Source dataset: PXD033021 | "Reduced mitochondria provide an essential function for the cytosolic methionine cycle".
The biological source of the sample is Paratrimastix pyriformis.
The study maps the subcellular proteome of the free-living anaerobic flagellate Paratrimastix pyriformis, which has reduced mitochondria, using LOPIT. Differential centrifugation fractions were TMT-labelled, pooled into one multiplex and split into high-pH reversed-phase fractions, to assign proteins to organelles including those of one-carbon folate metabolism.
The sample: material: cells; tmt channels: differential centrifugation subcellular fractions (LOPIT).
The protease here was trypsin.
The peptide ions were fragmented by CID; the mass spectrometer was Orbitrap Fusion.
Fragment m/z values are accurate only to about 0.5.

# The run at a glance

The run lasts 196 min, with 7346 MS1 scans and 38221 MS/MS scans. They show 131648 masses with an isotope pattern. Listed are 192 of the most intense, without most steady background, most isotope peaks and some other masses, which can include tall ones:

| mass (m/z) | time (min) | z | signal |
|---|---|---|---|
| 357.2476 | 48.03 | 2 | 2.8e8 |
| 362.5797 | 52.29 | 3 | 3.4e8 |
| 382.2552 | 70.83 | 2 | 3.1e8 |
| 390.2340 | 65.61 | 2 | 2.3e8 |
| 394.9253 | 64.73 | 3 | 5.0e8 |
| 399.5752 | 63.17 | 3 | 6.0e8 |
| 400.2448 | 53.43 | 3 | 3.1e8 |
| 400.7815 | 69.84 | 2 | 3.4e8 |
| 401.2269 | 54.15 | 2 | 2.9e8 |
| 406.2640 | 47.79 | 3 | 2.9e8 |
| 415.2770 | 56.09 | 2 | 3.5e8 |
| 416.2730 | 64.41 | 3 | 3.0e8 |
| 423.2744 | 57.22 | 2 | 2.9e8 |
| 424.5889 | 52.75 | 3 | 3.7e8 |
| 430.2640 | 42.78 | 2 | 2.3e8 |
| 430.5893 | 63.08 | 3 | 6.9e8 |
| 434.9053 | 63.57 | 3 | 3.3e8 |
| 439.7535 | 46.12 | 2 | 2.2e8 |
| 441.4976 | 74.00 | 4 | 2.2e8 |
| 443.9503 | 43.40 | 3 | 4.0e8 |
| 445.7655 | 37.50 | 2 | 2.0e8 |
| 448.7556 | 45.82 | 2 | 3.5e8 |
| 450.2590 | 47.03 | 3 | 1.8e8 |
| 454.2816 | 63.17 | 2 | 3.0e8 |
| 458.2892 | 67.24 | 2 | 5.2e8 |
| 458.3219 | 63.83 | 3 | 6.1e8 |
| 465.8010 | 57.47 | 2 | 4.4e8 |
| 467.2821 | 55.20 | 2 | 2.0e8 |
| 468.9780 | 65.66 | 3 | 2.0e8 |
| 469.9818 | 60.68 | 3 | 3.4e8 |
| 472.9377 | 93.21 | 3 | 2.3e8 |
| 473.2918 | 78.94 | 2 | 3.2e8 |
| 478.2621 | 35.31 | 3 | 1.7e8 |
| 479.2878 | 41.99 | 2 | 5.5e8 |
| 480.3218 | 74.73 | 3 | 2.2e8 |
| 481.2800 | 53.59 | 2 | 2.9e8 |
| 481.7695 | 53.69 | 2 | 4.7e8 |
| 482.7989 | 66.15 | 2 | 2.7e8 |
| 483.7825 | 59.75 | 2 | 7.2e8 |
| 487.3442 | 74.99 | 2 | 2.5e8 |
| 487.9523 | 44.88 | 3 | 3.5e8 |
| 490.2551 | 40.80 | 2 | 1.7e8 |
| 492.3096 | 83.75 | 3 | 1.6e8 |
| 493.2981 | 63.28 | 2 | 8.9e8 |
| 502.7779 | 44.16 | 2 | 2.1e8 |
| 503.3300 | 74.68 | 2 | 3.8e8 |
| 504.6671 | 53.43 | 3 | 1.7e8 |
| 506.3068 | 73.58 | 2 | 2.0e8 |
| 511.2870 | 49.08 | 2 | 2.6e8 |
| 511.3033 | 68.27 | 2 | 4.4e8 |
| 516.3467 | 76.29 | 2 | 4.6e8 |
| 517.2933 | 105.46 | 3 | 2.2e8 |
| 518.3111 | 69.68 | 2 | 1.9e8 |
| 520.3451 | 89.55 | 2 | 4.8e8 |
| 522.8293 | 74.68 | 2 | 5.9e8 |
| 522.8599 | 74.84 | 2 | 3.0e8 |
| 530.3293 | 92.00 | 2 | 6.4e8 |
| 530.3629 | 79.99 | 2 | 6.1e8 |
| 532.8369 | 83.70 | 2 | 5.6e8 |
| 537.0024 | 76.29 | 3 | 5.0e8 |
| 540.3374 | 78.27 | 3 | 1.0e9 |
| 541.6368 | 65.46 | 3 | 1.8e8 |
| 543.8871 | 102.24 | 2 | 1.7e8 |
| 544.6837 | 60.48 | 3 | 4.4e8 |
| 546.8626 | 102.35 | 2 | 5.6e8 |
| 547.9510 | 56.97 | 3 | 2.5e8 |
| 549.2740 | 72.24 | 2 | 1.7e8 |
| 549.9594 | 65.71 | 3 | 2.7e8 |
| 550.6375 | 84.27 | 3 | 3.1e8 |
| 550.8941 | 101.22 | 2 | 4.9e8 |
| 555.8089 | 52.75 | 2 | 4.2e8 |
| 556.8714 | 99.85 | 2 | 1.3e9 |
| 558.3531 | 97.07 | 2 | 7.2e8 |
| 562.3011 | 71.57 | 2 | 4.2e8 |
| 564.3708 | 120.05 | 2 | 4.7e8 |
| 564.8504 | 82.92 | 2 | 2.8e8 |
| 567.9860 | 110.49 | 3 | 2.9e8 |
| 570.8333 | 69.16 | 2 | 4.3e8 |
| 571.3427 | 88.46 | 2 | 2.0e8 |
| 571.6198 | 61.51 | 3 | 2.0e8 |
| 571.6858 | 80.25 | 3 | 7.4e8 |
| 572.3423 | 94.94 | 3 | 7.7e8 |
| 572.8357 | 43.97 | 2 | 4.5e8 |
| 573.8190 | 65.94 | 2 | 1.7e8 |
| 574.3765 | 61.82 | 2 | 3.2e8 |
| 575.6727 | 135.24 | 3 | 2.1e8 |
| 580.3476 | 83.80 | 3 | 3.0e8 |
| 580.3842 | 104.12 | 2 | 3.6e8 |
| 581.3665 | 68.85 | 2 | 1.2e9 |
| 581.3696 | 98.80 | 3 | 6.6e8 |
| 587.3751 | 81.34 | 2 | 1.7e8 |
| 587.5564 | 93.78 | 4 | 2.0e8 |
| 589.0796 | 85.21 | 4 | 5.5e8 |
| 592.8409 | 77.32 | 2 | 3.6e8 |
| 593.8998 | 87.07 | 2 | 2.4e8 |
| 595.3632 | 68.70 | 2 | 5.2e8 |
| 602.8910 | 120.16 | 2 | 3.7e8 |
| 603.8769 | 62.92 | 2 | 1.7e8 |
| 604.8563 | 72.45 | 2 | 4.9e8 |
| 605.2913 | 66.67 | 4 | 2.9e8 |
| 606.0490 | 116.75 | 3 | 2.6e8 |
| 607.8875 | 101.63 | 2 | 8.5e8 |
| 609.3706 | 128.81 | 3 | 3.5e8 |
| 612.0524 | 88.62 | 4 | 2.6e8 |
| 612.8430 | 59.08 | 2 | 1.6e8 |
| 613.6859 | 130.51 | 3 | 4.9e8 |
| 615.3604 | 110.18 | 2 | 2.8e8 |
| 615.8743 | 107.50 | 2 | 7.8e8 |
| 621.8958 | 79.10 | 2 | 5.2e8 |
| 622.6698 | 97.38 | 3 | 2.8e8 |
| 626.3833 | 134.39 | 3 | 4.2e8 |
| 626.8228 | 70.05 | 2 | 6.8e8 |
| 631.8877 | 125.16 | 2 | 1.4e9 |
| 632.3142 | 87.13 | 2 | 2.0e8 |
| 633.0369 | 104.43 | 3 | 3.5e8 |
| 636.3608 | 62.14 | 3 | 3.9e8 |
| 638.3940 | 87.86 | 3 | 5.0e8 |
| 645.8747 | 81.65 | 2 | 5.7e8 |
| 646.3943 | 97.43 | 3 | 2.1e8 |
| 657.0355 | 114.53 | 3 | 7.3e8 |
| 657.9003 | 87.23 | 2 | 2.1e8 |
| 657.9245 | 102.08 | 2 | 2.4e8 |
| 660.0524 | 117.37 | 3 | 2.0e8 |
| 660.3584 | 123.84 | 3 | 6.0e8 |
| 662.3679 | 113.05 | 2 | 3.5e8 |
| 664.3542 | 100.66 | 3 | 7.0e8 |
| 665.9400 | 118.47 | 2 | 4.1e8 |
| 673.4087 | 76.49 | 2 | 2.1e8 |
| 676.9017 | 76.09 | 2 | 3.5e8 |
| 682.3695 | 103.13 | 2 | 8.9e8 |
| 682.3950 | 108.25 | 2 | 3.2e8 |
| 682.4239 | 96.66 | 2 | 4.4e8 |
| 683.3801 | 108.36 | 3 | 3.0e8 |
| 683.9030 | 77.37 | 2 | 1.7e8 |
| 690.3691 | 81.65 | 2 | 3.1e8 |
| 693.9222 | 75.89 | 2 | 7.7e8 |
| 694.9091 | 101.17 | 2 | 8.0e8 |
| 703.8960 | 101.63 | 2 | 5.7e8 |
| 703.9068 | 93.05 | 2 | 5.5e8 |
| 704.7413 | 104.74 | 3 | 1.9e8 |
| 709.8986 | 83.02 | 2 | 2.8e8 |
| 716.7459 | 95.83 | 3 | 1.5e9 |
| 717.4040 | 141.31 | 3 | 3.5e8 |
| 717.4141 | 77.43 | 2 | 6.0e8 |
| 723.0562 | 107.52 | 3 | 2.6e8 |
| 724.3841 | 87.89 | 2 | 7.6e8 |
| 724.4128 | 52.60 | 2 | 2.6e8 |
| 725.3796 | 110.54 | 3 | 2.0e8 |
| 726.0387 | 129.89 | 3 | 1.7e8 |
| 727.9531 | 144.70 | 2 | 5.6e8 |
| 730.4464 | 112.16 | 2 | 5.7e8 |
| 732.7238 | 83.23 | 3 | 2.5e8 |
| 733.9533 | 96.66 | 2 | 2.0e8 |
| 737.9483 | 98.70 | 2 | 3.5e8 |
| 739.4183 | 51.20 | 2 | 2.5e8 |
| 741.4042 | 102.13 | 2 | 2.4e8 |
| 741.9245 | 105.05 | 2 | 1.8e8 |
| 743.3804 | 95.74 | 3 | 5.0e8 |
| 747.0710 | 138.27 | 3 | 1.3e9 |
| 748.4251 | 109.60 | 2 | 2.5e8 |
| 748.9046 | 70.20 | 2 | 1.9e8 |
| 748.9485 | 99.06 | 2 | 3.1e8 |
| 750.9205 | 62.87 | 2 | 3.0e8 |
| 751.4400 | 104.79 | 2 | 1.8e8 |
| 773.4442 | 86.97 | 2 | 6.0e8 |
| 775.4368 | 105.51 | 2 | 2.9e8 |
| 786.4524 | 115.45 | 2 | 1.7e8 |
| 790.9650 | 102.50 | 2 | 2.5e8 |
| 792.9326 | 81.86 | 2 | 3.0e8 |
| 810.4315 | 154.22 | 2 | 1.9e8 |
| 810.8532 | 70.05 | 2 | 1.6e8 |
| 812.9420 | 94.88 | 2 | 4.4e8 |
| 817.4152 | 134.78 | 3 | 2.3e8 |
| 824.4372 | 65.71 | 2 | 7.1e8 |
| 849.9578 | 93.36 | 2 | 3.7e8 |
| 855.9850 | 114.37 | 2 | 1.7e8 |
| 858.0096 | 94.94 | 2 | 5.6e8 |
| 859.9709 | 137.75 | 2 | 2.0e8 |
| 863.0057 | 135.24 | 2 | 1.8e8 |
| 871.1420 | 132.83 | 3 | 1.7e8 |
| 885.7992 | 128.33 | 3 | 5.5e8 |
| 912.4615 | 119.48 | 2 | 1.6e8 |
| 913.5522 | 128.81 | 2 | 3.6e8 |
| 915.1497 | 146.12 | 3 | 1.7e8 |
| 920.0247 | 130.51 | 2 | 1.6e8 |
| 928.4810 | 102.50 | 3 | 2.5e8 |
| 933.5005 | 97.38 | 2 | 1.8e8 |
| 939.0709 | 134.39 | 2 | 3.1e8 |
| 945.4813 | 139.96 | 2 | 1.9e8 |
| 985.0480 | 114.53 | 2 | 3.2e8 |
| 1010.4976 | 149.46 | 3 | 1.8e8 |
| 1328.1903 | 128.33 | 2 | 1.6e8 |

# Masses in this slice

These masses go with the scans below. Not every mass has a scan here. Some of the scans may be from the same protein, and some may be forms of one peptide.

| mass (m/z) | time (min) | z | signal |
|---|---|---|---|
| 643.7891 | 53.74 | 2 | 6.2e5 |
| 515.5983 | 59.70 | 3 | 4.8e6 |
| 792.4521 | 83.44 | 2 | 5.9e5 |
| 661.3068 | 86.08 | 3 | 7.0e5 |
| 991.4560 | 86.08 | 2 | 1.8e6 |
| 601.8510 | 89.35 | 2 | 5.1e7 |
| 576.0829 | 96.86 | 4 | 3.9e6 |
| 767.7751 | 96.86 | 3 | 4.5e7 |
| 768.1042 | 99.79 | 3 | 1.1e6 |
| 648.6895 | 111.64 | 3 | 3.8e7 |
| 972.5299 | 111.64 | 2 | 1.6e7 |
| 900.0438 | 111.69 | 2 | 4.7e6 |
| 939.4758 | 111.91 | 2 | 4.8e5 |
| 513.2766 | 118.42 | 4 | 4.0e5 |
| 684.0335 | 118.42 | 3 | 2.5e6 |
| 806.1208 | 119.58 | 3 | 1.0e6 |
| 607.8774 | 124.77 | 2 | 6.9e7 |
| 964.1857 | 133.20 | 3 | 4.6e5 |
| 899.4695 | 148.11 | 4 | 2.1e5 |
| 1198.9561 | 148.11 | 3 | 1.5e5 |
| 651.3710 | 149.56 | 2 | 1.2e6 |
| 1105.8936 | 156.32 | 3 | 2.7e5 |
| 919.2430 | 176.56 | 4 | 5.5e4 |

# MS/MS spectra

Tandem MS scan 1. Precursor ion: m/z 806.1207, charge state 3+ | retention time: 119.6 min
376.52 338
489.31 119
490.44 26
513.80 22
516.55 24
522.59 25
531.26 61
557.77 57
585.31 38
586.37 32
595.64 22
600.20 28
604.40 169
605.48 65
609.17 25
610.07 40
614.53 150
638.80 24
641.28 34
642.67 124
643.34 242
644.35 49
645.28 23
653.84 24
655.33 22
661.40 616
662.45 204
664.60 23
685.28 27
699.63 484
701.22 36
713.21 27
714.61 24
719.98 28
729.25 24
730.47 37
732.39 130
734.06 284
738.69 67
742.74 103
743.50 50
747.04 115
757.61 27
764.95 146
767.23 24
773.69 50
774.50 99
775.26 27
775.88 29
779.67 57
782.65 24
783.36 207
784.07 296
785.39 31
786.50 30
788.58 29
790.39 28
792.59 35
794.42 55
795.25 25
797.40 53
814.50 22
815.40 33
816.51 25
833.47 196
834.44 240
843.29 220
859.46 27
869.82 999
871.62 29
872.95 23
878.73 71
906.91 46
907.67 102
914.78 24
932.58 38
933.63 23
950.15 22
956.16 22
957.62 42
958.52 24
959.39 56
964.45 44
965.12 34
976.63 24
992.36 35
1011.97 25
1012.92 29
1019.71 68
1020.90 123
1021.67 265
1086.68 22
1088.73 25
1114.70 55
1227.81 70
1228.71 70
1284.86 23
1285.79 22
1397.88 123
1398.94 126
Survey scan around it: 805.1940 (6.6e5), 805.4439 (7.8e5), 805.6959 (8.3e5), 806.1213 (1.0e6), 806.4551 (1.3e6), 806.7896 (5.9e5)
Fragment annotation:
y1	376.52
y2	489.31
y2 isotope	490.44
b3	585.31
y3	604.40
y3 isotope	605.48
b10++	614.53
y4	661.40
y4 isotope	662.45
b12++	699.63
y5	732.39
b13-H2O++	734.06
b13++	742.74
b14-H2O++	783.36
b6-NH3	797.40
b6	814.50
y6	833.47
b15-H2O++ or b15-NH3++	834.44
b15++	843.29
b16-H2O++	869.82
y7	932.58
y7 isotope	933.63
b19++	1020.90
b12	1397.88
b12 isotope	1398.94
Proposed peptides:
1) [+229.1629]-NIQTGANDALGISVTAGDLK[+229.1629] - 0.99

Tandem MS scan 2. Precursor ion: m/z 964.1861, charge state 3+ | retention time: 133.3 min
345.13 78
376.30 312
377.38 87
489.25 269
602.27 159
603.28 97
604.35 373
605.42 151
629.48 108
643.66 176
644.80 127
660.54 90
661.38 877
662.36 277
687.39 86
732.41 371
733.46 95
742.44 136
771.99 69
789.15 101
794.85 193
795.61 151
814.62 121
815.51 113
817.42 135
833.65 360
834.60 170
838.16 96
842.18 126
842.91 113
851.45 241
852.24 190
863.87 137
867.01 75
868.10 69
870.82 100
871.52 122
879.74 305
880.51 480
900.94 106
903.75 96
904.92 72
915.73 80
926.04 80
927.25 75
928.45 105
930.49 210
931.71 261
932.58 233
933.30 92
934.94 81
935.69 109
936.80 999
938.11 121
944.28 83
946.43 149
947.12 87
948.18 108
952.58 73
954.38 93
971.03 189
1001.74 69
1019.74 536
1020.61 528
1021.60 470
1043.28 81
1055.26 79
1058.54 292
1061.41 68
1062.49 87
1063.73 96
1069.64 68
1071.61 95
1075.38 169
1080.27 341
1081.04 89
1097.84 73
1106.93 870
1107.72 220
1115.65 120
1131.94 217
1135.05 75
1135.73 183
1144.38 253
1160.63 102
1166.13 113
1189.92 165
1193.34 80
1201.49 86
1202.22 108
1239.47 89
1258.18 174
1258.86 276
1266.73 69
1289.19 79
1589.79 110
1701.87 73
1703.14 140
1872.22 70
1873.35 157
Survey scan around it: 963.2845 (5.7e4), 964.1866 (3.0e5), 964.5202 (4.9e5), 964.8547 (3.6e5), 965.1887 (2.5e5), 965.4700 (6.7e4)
Compared with scan 1, the neutral mass is about 474.20 Da heavier. Recurring here: scan 1's y1, y2, y3, y4, y5, y6 and y7. Moved by the same mass, divided by the ion's charge: scan 1's b10++ to 851.45 (b15++ here), b12++ to 936.80 (b17++ here), b15++ to 1080.27 (b20++ here), b19++ to 1258.18 (b24++ here).
Fragment annotation:
b1	345.13
y1	376.30
y1 isotope	377.38
y2	489.25
b4	602.27
y3	604.35
y3 isotope	605.42
y4	661.38
y4 isotope	662.36
y12++	687.39
y5	732.41
y5 isotope	733.46
b14++	794.85
b6	817.42
y6	833.65
y6 isotope	834.60
y15++	838.16
b15++	851.45
b16++	879.74
b7	930.49
y7	932.58
b17++	936.80
b18-H2O++	971.03
y8	1019.74
b8	1058.54
b20++	1080.27
b21++ or y9-NH3	1115.65
b22-H2O++	1135.05
b23++	1201.49
b24++	1258.18
b15	1701.87
Proposed peptides:
1) [+229.1629]-DGTVTNIQTGAN[+0.9840]DALGISVTAGDLK[+229.1629] - 0.50
2) [+229.1629]-DGTVTNIQ[+0.9840]TGANDALGISVTAGDLK[+229.1629] - 0.35
Same sequence; the site is what is uncertain.

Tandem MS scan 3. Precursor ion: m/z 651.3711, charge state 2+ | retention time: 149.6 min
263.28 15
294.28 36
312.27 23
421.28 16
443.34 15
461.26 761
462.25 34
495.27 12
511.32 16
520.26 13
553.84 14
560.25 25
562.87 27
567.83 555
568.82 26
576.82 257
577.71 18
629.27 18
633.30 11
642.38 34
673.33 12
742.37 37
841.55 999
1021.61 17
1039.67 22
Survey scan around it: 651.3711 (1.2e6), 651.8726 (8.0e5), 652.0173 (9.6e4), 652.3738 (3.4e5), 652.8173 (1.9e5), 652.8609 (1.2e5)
Fragment annotation:
y4	461.26
y4 isotope	462.25
y5	560.25
b10++	576.82
precursor-H2O++	642.38
b6	742.37
b7	841.55
b9-H2O	1021.61
b9	1039.67
Proposed peptides:
1) [+229.1629]-GGDGILVPTIM - 0.90

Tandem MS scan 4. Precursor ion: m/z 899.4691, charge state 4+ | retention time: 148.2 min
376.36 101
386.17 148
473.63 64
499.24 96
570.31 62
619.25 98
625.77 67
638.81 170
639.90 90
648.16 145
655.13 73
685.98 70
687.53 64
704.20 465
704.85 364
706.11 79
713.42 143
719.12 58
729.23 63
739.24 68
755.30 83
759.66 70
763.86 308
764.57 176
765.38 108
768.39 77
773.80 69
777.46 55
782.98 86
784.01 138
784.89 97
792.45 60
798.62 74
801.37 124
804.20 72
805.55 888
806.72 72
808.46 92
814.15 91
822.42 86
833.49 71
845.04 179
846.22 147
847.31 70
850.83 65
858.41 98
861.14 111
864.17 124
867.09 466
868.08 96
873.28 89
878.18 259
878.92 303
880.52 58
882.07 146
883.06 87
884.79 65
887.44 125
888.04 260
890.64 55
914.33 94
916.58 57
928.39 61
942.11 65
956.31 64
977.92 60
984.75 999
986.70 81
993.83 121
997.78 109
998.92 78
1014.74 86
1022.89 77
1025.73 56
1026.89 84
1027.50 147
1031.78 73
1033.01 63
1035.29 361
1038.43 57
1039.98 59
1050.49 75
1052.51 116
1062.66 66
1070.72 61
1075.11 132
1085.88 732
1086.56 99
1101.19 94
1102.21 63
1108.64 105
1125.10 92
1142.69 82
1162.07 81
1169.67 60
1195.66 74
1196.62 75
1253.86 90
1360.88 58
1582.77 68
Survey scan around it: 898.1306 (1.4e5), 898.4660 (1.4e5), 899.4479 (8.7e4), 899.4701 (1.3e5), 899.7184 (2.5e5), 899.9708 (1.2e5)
Fragment annotation:
y3	386.17
y4	499.24
y5	570.31
b17++	956.31
y19++ or y9	984.75
y20++	1035.29
y21++ or y10	1085.88
Proposed peptides:
1) [+229.1629]-ANPGVVDEVTTITTPGEC[+57.0215]IGAVVTEEGVAINPR - 0.90

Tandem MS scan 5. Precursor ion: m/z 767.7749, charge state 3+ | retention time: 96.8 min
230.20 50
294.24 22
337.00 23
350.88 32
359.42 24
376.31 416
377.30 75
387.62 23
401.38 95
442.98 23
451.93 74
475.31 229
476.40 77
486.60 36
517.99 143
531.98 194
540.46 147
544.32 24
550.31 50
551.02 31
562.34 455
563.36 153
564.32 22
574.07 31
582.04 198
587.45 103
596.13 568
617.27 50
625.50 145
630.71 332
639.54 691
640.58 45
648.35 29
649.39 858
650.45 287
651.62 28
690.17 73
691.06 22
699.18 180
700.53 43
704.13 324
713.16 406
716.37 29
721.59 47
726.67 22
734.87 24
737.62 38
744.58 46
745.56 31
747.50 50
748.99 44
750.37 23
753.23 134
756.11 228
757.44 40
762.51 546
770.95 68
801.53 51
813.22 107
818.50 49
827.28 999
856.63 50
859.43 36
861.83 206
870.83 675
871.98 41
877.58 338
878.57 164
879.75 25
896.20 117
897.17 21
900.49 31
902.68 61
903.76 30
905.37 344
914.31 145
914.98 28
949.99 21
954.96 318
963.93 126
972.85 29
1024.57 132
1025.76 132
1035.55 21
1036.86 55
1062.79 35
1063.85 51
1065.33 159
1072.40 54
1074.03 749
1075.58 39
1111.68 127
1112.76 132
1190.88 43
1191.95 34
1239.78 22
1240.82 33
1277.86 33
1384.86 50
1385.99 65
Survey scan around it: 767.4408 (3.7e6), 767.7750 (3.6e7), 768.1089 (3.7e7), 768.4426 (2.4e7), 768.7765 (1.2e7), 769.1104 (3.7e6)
Fragment annotation:
b1++	294.24
y1	376.31
y1 isotope	377.30
b3++	401.38
y2	475.31
y2 isotope	476.40
b5++	531.98
y3-H2O	544.32
y3	562.34
y3 isotope	563.36
b1	587.45
b6++	596.13
b7++	639.54
y4	649.39
y4 isotope	650.45
b2	700.53
b8-H2O++	704.13
b8++	713.16
y5-H2O	744.58
y5	762.51
b10++	827.28
b11++	870.83
y6	877.58
y6 isotope	878.57
b4	902.68
b4 isotope	903.76
b12++	914.31
b13++	963.93
y7	1024.57
b5	1062.79
y8	1111.68
y9	1239.78
b7	1277.86
Proposed peptides:
1) [+229.1629]-K[+229.1629]LTTC[+57.0215]QSFDLSSVK[+229.1629] - 0.99

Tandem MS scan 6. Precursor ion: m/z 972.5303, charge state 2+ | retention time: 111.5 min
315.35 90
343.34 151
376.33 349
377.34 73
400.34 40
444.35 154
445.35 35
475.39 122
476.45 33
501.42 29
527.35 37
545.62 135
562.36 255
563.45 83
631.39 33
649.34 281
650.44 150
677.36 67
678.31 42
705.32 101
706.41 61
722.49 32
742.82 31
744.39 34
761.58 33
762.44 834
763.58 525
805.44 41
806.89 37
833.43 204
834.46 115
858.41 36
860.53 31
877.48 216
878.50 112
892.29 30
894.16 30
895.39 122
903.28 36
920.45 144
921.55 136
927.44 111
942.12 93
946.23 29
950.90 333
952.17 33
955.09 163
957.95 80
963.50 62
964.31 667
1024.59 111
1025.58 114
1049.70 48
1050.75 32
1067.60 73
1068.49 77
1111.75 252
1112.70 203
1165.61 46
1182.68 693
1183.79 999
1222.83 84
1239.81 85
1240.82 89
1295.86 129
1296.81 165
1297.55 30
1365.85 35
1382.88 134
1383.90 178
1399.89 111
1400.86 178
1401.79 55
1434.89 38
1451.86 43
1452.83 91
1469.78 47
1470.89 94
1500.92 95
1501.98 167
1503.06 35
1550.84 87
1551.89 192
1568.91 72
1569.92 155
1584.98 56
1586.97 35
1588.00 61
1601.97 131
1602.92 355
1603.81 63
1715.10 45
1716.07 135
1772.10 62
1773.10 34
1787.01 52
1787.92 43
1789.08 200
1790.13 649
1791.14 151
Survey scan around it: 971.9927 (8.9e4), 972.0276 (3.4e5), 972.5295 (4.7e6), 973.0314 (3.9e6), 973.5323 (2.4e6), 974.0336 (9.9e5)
Relative to scan 5, this peptide measures about 357.26 Da lighter. The peaks in common include scan 5's y2, y3, y4, y5, y6, y7, y8 and y9. Moved by the same mass: that scan's b2 to 343.34 (b1 here), b5 to 705.32 (b4 here), b7 to 920.45 (b6 here).
Fragment annotation:
a1	315.35
b1	343.34
y1	376.33
y1 isotope	377.34
b2	444.35
b2 isotope	445.35
y2	475.39
y2 isotope	476.45
b3-H2O	527.35
y3	562.36
y3 isotope	563.45
y4-H2O	631.39
y4	649.34
y4 isotope	650.44
a4	677.36
b4	705.32
b4 isotope	706.41
y5-H2O	744.39
y5	762.44
y5 isotope	763.58
a5	805.44
b5	833.43
b5 isotope	834.46
y6-NH3	860.53
y6	877.48
y6 isotope	878.50
b6	920.45
precursor-H2O++	963.50
y7	1024.59
b7-H2O	1049.70
b7-H2O isotope	1050.75
b7	1067.60
y8	1111.75
y8 isotope	1112.70
b8-NH3	1165.61
b8	1182.68
y9	1239.81
b9	1295.86
b10-NH3	1365.85
b10	1382.88
y10	1399.89
b11-H2O	1451.86
b11-NH3	1452.83
b11	1469.78
y11	1500.92
b12-H2O	1550.84
b12-NH3	1551.89
b12	1568.91
y12	1601.97
Proposed peptides:
1) [+229.1629]-LTTC[+57.0215]QSFDLSSVK[+229.1629] - 0.99

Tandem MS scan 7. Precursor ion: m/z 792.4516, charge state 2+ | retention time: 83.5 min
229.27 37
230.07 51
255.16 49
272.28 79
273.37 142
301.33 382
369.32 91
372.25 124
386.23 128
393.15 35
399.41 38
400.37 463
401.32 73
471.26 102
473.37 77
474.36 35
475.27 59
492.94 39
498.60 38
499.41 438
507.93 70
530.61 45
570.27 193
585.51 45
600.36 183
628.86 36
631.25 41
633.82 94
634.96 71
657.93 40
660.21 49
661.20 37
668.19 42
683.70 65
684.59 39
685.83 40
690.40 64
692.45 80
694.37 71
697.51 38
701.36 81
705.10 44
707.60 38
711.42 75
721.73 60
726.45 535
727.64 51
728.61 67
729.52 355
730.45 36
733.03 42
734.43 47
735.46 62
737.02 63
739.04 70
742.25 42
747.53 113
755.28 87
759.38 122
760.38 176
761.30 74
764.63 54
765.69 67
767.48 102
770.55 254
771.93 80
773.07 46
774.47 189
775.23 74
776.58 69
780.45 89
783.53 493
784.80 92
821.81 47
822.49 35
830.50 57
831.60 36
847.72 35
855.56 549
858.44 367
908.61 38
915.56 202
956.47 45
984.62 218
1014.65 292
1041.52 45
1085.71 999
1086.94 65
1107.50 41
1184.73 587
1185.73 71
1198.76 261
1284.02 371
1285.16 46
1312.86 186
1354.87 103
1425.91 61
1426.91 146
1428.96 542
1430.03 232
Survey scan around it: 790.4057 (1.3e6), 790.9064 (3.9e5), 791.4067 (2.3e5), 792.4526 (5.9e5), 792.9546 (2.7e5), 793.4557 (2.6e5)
Fragment annotation:
y2-NH3	255.16
y2	272.28
a1	273.37
b1	301.33
y3-NH3	369.32
a2	372.25
y3	386.23
b2	400.37
b2 isotope	401.32
y9++	492.94
y4 or b3	499.41
b4	600.36
b5-H2O	711.42
y7	726.45
y7 isotope	727.64
b5	729.52
b5 isotope	730.45
precursor-H2O++	783.53
y8	855.56
b6	858.44
b7	915.56
y9	984.62
b8	1014.65
y10 or b9	1085.71
y11	1184.73
y11 isotope	1185.73
b10	1198.76
y12	1284.02
y12 isotope	1285.16
b11	1312.86
Proposed peptides:
1) [+229.1629]-AVVTEEGVAINPR - 0.99

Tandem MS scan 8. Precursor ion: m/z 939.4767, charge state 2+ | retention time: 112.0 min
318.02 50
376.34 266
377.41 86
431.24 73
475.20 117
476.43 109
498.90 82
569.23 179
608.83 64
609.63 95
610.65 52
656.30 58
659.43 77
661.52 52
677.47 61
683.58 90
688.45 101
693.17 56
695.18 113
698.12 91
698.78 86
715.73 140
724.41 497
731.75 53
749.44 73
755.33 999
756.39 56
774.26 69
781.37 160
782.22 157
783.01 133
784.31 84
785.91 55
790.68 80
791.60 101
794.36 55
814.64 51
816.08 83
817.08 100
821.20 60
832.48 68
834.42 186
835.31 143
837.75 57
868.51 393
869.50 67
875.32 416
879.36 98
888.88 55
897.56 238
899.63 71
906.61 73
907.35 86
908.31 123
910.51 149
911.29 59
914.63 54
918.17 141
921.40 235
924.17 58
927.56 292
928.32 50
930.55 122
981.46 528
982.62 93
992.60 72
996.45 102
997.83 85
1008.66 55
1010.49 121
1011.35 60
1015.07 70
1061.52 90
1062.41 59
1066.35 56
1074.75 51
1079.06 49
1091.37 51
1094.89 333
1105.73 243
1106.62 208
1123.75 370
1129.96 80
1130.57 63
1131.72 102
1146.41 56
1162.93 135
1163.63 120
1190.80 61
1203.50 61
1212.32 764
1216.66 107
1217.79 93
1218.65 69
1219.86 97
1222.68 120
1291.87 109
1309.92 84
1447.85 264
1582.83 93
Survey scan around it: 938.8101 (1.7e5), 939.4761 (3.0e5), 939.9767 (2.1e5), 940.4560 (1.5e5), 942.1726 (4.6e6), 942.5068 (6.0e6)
Fragment annotation:
b4	431.24
y4	569.23
b6	656.30
y12++	724.41
y6	755.33
y14++	832.48
y7	868.51
y7 isotope	869.50
b8	897.56
precursor-H2O++	930.55
y8	981.46
y8 isotope	982.62
b9-H2O	992.60
y9	1094.89
b10-H2O	1105.73
b10-H2O isotope	1106.62
b10	1123.75
b11-NH3	1163.63
y10	1222.68
b12-H2O	1291.87
b12	1309.92
y12	1447.85
Proposed peptides:
1) LTTDPQQLLIGEYC[+57.0215]AR - 0.99

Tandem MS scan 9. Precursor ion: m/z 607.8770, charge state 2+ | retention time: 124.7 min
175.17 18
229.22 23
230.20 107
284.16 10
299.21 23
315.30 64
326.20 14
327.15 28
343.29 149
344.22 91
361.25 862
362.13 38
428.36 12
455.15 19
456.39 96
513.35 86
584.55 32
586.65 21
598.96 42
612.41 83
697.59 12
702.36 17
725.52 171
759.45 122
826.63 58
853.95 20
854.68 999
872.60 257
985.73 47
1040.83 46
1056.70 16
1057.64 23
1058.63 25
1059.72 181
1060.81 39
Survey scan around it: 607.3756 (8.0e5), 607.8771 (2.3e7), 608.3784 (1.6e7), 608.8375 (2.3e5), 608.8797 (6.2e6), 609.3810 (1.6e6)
Fragment annotation:
y1	175.17
a1	315.30
b1	343.29
y2	361.25
y2 isotope	362.13
a2	428.36
b2	456.39
b3	513.35
a4	584.55
precursor-H2O++	598.96
b4	612.41
b5	725.52
y6	759.45
a6	826.63
b6	854.68
y7	872.60
b7	1040.83
Proposed peptides:
1) [+229.1629]-IIGVIEWR - 0.99

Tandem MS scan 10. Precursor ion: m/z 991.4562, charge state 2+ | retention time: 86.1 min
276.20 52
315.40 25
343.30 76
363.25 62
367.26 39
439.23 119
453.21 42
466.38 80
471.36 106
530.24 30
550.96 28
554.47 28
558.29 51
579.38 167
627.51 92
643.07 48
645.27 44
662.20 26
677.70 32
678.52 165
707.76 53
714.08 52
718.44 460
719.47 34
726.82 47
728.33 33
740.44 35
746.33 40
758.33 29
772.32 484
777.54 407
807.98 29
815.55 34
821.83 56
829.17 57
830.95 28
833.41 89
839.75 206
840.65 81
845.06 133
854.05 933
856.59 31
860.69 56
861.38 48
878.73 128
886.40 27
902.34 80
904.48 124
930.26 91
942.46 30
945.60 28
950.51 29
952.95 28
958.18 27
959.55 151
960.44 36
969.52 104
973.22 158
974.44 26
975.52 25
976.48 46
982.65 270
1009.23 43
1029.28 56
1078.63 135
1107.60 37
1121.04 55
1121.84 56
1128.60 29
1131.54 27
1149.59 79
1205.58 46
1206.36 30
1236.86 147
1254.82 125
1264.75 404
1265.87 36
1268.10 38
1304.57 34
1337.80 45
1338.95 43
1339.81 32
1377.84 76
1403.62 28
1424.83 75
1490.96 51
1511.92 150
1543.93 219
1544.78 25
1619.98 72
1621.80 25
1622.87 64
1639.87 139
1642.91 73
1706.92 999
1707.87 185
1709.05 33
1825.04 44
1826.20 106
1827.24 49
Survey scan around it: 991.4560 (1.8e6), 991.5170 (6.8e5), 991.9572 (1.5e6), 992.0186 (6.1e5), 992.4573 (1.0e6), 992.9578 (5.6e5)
Fragment annotation:
y2	276.20
b1	367.26
y3	439.23
b2	466.38
b3	579.38
b4	678.52
y5	728.33
b11++	772.32
b5	777.54
b12++	854.05
b6-H2O	860.69
b6	878.73
precursor-H2O++	982.65
b8	1107.60
y9	1205.58
b9-H2O	1236.86
b9	1254.82
y10	1304.57
y11	1403.62
b11	1543.93
b11 isotope	1544.78
b12	1706.92
b12 isotope	1707.87
Proposed peptides:
1) [+229.1629]-HVIVVTDNM[+15.9949]C[+57.0215]EYPC[+57.0215] - 0.99

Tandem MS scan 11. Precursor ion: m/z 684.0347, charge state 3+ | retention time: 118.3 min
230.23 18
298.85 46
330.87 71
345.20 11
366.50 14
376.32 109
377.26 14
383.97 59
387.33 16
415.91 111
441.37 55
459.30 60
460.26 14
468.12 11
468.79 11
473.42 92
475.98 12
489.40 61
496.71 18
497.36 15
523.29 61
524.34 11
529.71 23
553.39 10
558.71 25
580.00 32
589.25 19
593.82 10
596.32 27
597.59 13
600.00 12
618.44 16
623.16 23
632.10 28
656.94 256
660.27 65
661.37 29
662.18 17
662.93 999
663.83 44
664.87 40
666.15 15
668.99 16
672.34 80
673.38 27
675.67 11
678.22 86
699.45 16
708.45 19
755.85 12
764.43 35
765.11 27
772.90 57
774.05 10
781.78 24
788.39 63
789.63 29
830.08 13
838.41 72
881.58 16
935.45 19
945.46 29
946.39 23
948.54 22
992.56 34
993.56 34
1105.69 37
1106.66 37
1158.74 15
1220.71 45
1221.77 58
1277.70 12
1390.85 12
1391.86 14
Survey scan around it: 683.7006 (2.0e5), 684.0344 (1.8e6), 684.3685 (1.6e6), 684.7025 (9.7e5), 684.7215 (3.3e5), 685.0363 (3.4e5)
Fragment annotation:
y1	376.32
y1 isotope	377.26
y5++	415.91
y6++	473.42
y2	523.29
y2 isotope	524.34
y7++	529.71
y9++	632.10
precursor-H2O+++	678.22
b12++	764.43
b5	788.39
y6	945.46
b7	992.56
b8	1105.69
b9	1220.71
Proposed peptides:
1) [+229.1629]-DMLAQFGLN[+0.9840]GIHM[+15.9949]K[+229.1629] - 0.99

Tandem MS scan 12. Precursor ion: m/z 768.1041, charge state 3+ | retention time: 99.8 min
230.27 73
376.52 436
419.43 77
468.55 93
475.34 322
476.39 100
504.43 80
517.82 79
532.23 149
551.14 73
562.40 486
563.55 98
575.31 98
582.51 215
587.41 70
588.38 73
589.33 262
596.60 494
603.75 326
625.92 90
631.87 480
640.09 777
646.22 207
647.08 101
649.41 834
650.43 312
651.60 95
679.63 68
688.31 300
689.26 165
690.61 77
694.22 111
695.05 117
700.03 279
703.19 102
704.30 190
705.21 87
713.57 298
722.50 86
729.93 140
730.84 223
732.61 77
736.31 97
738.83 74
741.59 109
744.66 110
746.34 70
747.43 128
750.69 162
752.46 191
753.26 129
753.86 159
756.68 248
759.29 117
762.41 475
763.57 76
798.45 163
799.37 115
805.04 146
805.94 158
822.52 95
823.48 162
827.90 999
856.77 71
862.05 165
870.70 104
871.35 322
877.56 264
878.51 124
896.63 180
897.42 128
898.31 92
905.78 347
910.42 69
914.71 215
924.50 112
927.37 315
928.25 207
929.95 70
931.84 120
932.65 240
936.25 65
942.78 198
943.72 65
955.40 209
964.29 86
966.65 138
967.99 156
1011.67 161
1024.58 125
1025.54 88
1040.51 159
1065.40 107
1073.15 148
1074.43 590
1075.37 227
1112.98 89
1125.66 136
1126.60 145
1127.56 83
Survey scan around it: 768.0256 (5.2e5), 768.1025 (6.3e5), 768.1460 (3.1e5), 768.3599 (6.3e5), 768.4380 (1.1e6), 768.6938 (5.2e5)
Relative to scan 5, this peptide measures about 0.99 Da heavier. Recurring here: that scan's b8++, b12++, b13++, y2, y3, y4, y6 and y7.
Fragment annotation:
y2	475.34
y2 isotope	476.39
y3	562.40
y3 isotope	563.55
b1	587.41
b6++	596.60
b7++	640.09
y4	649.41
y4 isotope	650.43
b8++	713.57
b10++	827.90
b11++	871.35
y6	877.56
y6 isotope	878.51
b12++	914.71
b13++	964.29
y7	1024.58
y7 isotope	1025.54
Proposed peptides:
1) [+229.1629]-K[+229.1629]LTTC[+57.0215]Q[+0.9840]SFDLSSVK[+229.1629] - 0.80

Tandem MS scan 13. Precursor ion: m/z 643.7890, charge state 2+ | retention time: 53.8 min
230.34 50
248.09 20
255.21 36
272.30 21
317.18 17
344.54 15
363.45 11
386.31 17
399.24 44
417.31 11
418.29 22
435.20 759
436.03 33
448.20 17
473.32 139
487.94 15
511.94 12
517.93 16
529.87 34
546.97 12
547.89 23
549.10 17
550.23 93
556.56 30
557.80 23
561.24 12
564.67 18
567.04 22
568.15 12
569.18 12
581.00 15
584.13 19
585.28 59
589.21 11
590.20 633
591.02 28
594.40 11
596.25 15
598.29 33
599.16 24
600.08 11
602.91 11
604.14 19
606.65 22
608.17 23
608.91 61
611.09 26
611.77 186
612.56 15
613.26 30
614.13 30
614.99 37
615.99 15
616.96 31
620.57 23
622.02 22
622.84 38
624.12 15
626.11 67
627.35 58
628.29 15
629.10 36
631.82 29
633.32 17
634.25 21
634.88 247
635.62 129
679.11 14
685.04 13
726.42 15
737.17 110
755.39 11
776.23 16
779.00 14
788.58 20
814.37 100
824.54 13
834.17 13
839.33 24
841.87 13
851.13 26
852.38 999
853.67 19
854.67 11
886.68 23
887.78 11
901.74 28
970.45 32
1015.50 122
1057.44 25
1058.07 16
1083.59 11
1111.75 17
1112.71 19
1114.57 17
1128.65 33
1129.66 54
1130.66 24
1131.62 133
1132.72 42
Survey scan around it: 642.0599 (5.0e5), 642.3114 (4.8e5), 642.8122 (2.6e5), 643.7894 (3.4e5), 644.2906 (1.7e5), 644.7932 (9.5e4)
Fragment annotation:
y2-NH3	255.21
y2	272.30
y3	435.20
y3 isotope	436.03
y4	550.23
b3-H2O	590.20
b3-H2O isotope	591.02
b3	608.17
precursor-H2O++	634.88
precursor-NH3++	635.62
b4	737.17
y6	839.33
b5	852.38
y7	970.45
b6	1015.50
Proposed peptides:
1) [+229.1629]-SMC[+57.0215]EDYPR - 0.99

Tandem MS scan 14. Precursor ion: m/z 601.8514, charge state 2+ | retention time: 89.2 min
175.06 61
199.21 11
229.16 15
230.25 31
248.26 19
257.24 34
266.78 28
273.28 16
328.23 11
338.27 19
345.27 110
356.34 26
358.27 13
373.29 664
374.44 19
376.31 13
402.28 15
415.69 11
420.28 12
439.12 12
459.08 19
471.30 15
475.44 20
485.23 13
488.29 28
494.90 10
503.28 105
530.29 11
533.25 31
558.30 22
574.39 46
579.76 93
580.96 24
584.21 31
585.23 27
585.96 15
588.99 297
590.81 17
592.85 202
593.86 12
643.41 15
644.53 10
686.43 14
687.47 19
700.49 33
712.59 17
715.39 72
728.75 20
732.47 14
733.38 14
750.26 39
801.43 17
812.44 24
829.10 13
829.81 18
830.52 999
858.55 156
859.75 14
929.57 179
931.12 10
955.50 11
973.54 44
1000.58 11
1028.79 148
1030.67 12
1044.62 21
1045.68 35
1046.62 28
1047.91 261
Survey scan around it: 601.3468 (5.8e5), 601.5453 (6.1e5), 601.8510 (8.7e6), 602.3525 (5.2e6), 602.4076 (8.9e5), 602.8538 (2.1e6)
Fragment annotation:
y1	175.06
y2-NH3	257.24
b1	345.27
y3-NH3	356.34
y3	373.29
y3 isotope	374.44
y4	488.29
b3	503.28
a4	574.39
precursor-H2O++	592.85
y6	700.49
b5	715.39
b6-H2O	812.44
b6	830.52
y8	858.55
b7	929.57
b8	1028.79
Proposed peptides:
1) [+229.1629]-DGTVLDVVR - 0.99

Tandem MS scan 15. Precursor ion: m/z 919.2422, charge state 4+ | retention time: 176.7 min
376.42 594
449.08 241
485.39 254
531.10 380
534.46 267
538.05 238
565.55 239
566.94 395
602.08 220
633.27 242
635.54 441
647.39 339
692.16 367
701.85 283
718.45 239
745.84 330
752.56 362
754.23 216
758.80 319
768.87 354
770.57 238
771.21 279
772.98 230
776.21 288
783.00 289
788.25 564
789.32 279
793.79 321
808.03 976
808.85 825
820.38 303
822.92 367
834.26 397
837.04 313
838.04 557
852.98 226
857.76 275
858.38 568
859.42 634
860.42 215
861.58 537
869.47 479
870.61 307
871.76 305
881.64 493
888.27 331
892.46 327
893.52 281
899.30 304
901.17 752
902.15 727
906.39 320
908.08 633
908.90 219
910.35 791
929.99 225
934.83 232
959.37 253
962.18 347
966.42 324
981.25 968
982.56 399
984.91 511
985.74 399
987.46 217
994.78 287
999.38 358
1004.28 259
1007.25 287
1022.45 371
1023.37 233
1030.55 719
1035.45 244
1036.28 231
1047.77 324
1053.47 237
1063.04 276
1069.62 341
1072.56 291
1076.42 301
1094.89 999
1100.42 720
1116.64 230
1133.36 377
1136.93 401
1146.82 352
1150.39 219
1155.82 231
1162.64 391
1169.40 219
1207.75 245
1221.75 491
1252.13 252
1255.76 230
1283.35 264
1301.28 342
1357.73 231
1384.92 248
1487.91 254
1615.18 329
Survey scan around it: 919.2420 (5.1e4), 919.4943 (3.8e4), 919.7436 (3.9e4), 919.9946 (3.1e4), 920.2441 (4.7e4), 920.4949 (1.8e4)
Fragment annotation:
y1	376.42
y3	534.46
y4	647.39
y5	718.45
y16++	857.76
b7	959.37
y7	966.42
b16++	981.25
y19++	1030.55
y8 or b18++	1053.47
b8	1072.56
y21++	1136.93
a12	1487.91
Proposed peptides:
1) [+229.1629]-LM[+15.9949]DALGLLTNDLVFQAGSGGTSLTSM[+15.9949]TALSAK[+229.1629] - 0.90

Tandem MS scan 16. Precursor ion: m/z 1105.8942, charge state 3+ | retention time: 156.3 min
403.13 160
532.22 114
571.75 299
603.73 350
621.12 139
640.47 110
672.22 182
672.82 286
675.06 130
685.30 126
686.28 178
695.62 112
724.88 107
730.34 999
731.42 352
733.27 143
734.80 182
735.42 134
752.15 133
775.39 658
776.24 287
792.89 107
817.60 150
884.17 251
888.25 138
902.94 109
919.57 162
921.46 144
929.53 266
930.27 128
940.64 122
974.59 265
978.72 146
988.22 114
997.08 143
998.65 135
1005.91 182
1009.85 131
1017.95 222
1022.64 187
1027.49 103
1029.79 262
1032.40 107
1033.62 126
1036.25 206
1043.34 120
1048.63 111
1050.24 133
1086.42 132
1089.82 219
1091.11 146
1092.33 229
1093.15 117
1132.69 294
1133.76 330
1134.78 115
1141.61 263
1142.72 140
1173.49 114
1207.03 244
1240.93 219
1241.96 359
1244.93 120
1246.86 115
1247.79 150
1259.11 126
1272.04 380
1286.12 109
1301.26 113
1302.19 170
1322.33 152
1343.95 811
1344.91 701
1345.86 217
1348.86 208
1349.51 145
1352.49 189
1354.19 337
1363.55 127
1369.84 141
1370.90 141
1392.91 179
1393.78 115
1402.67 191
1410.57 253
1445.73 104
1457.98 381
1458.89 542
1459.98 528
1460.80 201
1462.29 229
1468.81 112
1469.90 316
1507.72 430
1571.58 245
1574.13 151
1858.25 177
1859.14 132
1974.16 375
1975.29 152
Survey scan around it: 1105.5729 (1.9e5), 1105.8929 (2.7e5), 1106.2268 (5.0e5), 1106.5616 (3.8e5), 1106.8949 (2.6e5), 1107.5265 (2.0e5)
Fragment annotation:
y5	603.73
b5 or y13++	730.34
y7	775.39
y7 isotope	776.24
b15++	929.53
y10	1132.69
b10	1241.96
y11	1246.86
y12	1343.95
y12 isotope	1344.91
b11	1370.90
b24++	1392.91
y13	1458.89
y13 isotope	1459.98
b12	1469.90
b27++	1571.58
b15	1858.25
b15 isotope	1859.14
Proposed peptides:
1) [+229.1629]-ITTGQPSN[+0.9840]LVEVDC[+57.0215]LDPNPFITAAEVER - 0.45
2) [+229.1629]-ITTGQ[+0.9840]PSNLVEVDC[+57.0215]LDPNPFITAAEVER - 0.40
Same sequence; the site is what is uncertain.

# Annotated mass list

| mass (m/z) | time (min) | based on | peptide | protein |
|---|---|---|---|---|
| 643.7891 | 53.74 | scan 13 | [+229.1629]-SMC[+57.0215]EDYPR | Citrate lyase alpha chain (A0ABQ8U7X2) |
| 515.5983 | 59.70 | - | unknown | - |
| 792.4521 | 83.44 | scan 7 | [+229.1629]-AVVTEEGVAINPR | Citrate lyase alpha chain (A0ABQ8U7X2) |
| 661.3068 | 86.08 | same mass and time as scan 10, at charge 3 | [+229.1629]-HVIVVTDNM[+15.9949]C[+57.0215]EYPC[+57.0215] | Citrate lyase alpha chain (A0ABQ8U7X2) |
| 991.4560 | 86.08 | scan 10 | [+229.1629]-HVIVVTDNM[+15.9949]C[+57.0215]EYPC[+57.0215] | Citrate lyase alpha chain (A0ABQ8U7X2) |
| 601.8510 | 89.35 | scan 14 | [+229.1629]-DGTVLDVVR | Citrate lyase alpha chain (A0ABQ8U7X2) |
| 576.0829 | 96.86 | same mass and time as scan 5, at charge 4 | [+229.1629]-K[+229.1629]LTTC[+57.0215]QSFDLSSVK[+229.1629] | Citrate lyase alpha chain (A0ABQ8U7X2) |
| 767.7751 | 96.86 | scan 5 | [+229.1629]-K[+229.1629]LTTC[+57.0215]QSFDLSSVK[+229.1629] | Citrate lyase alpha chain (A0ABQ8U7X2) |
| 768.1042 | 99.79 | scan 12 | [+229.1629]-K[+229.1629]LTTC[+57.0215]Q[+0.9840]SFDLSSVK[+229.1629] (uncertain) | Citrate lyase alpha chain (A0ABQ8U7X2), if the peptide is right |
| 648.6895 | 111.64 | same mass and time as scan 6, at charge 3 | [+229.1629]-LTTC[+57.0215]QSFDLSSVK[+229.1629] | Citrate lyase alpha chain (A0ABQ8U7X2) |
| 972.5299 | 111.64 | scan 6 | [+229.1629]-LTTC[+57.0215]QSFDLSSVK[+229.1629] | Citrate lyase alpha chain (A0ABQ8U7X2) |
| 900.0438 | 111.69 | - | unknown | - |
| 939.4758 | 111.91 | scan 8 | LTTDPQQLLIGEYC[+57.0215]AR | Citrate lyase alpha chain (A0ABQ8U7X2) |
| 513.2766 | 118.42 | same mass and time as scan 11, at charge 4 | [+229.1629]-DMLAQFGLN[+0.9840]GIHM[+15.9949]K[+229.1629] | Citrate lyase alpha chain (A0ABQ8U7X2) |
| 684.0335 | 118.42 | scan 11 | [+229.1629]-DMLAQFGLN[+0.9840]GIHM[+15.9949]K[+229.1629] | Citrate lyase alpha chain (A0ABQ8U7X2) |
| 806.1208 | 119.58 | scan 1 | [+229.1629]-NIQTGANDALGISVTAGDLK[+229.1629] | Citrate lyase alpha chain (A0ABQ8U7X2) |
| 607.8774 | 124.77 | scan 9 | [+229.1629]-IIGVIEWR | Citrate lyase alpha chain (A0ABQ8U7X2) |
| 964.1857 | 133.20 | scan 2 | [+229.1629]-DGTVTNIQTGAN[+0.9840]DALGISVTAGDLK[+229.1629] (site uncertain) | Citrate lyase alpha chain (A0ABQ8U7X2) |
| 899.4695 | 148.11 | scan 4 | [+229.1629]-ANPGVVDEVTTITTPGEC[+57.0215]IGAVVTEEGVAINPR | Citrate lyase alpha chain (A0ABQ8U7X2) |
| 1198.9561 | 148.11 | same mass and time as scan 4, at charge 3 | [+229.1629]-ANPGVVDEVTTITTPGEC[+57.0215]IGAVVTEEGVAINPR | Citrate lyase alpha chain (A0ABQ8U7X2) |
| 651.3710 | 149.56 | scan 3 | [+229.1629]-GGDGILVPTIM | Citrate lyase alpha chain (A0ABQ8U7X2) |
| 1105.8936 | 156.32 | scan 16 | [+229.1629]-ITTGQPSN[+0.9840]LVEVDC[+57.0215]LDPNPFITAAEVER (site uncertain) | Citrate lyase alpha chain (A0ABQ8U7X2) |
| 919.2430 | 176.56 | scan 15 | [+229.1629]-LM[+15.9949]DALGLLTNDLVFQAGSGGTSLTSM[+15.9949]TALSAK[+229.1629] | Citrate lyase alpha chain (A0ABQ8U7X2) |

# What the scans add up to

- Scans 1, 2, 3, 4, 5, 6, 7, 8, 9, 10, 11, 13, 14, 15 and 16: 15 peptides of Citrate lyase alpha chain (PAPYR_9652, A0ABQ8U7X2). These scans cover residues 95-105, 135-159, 221-234, 266-313, 343-364, 439-471, 574-590, 606-633 and 637-650 of its 1005 residues. Scan 12 may belong here too.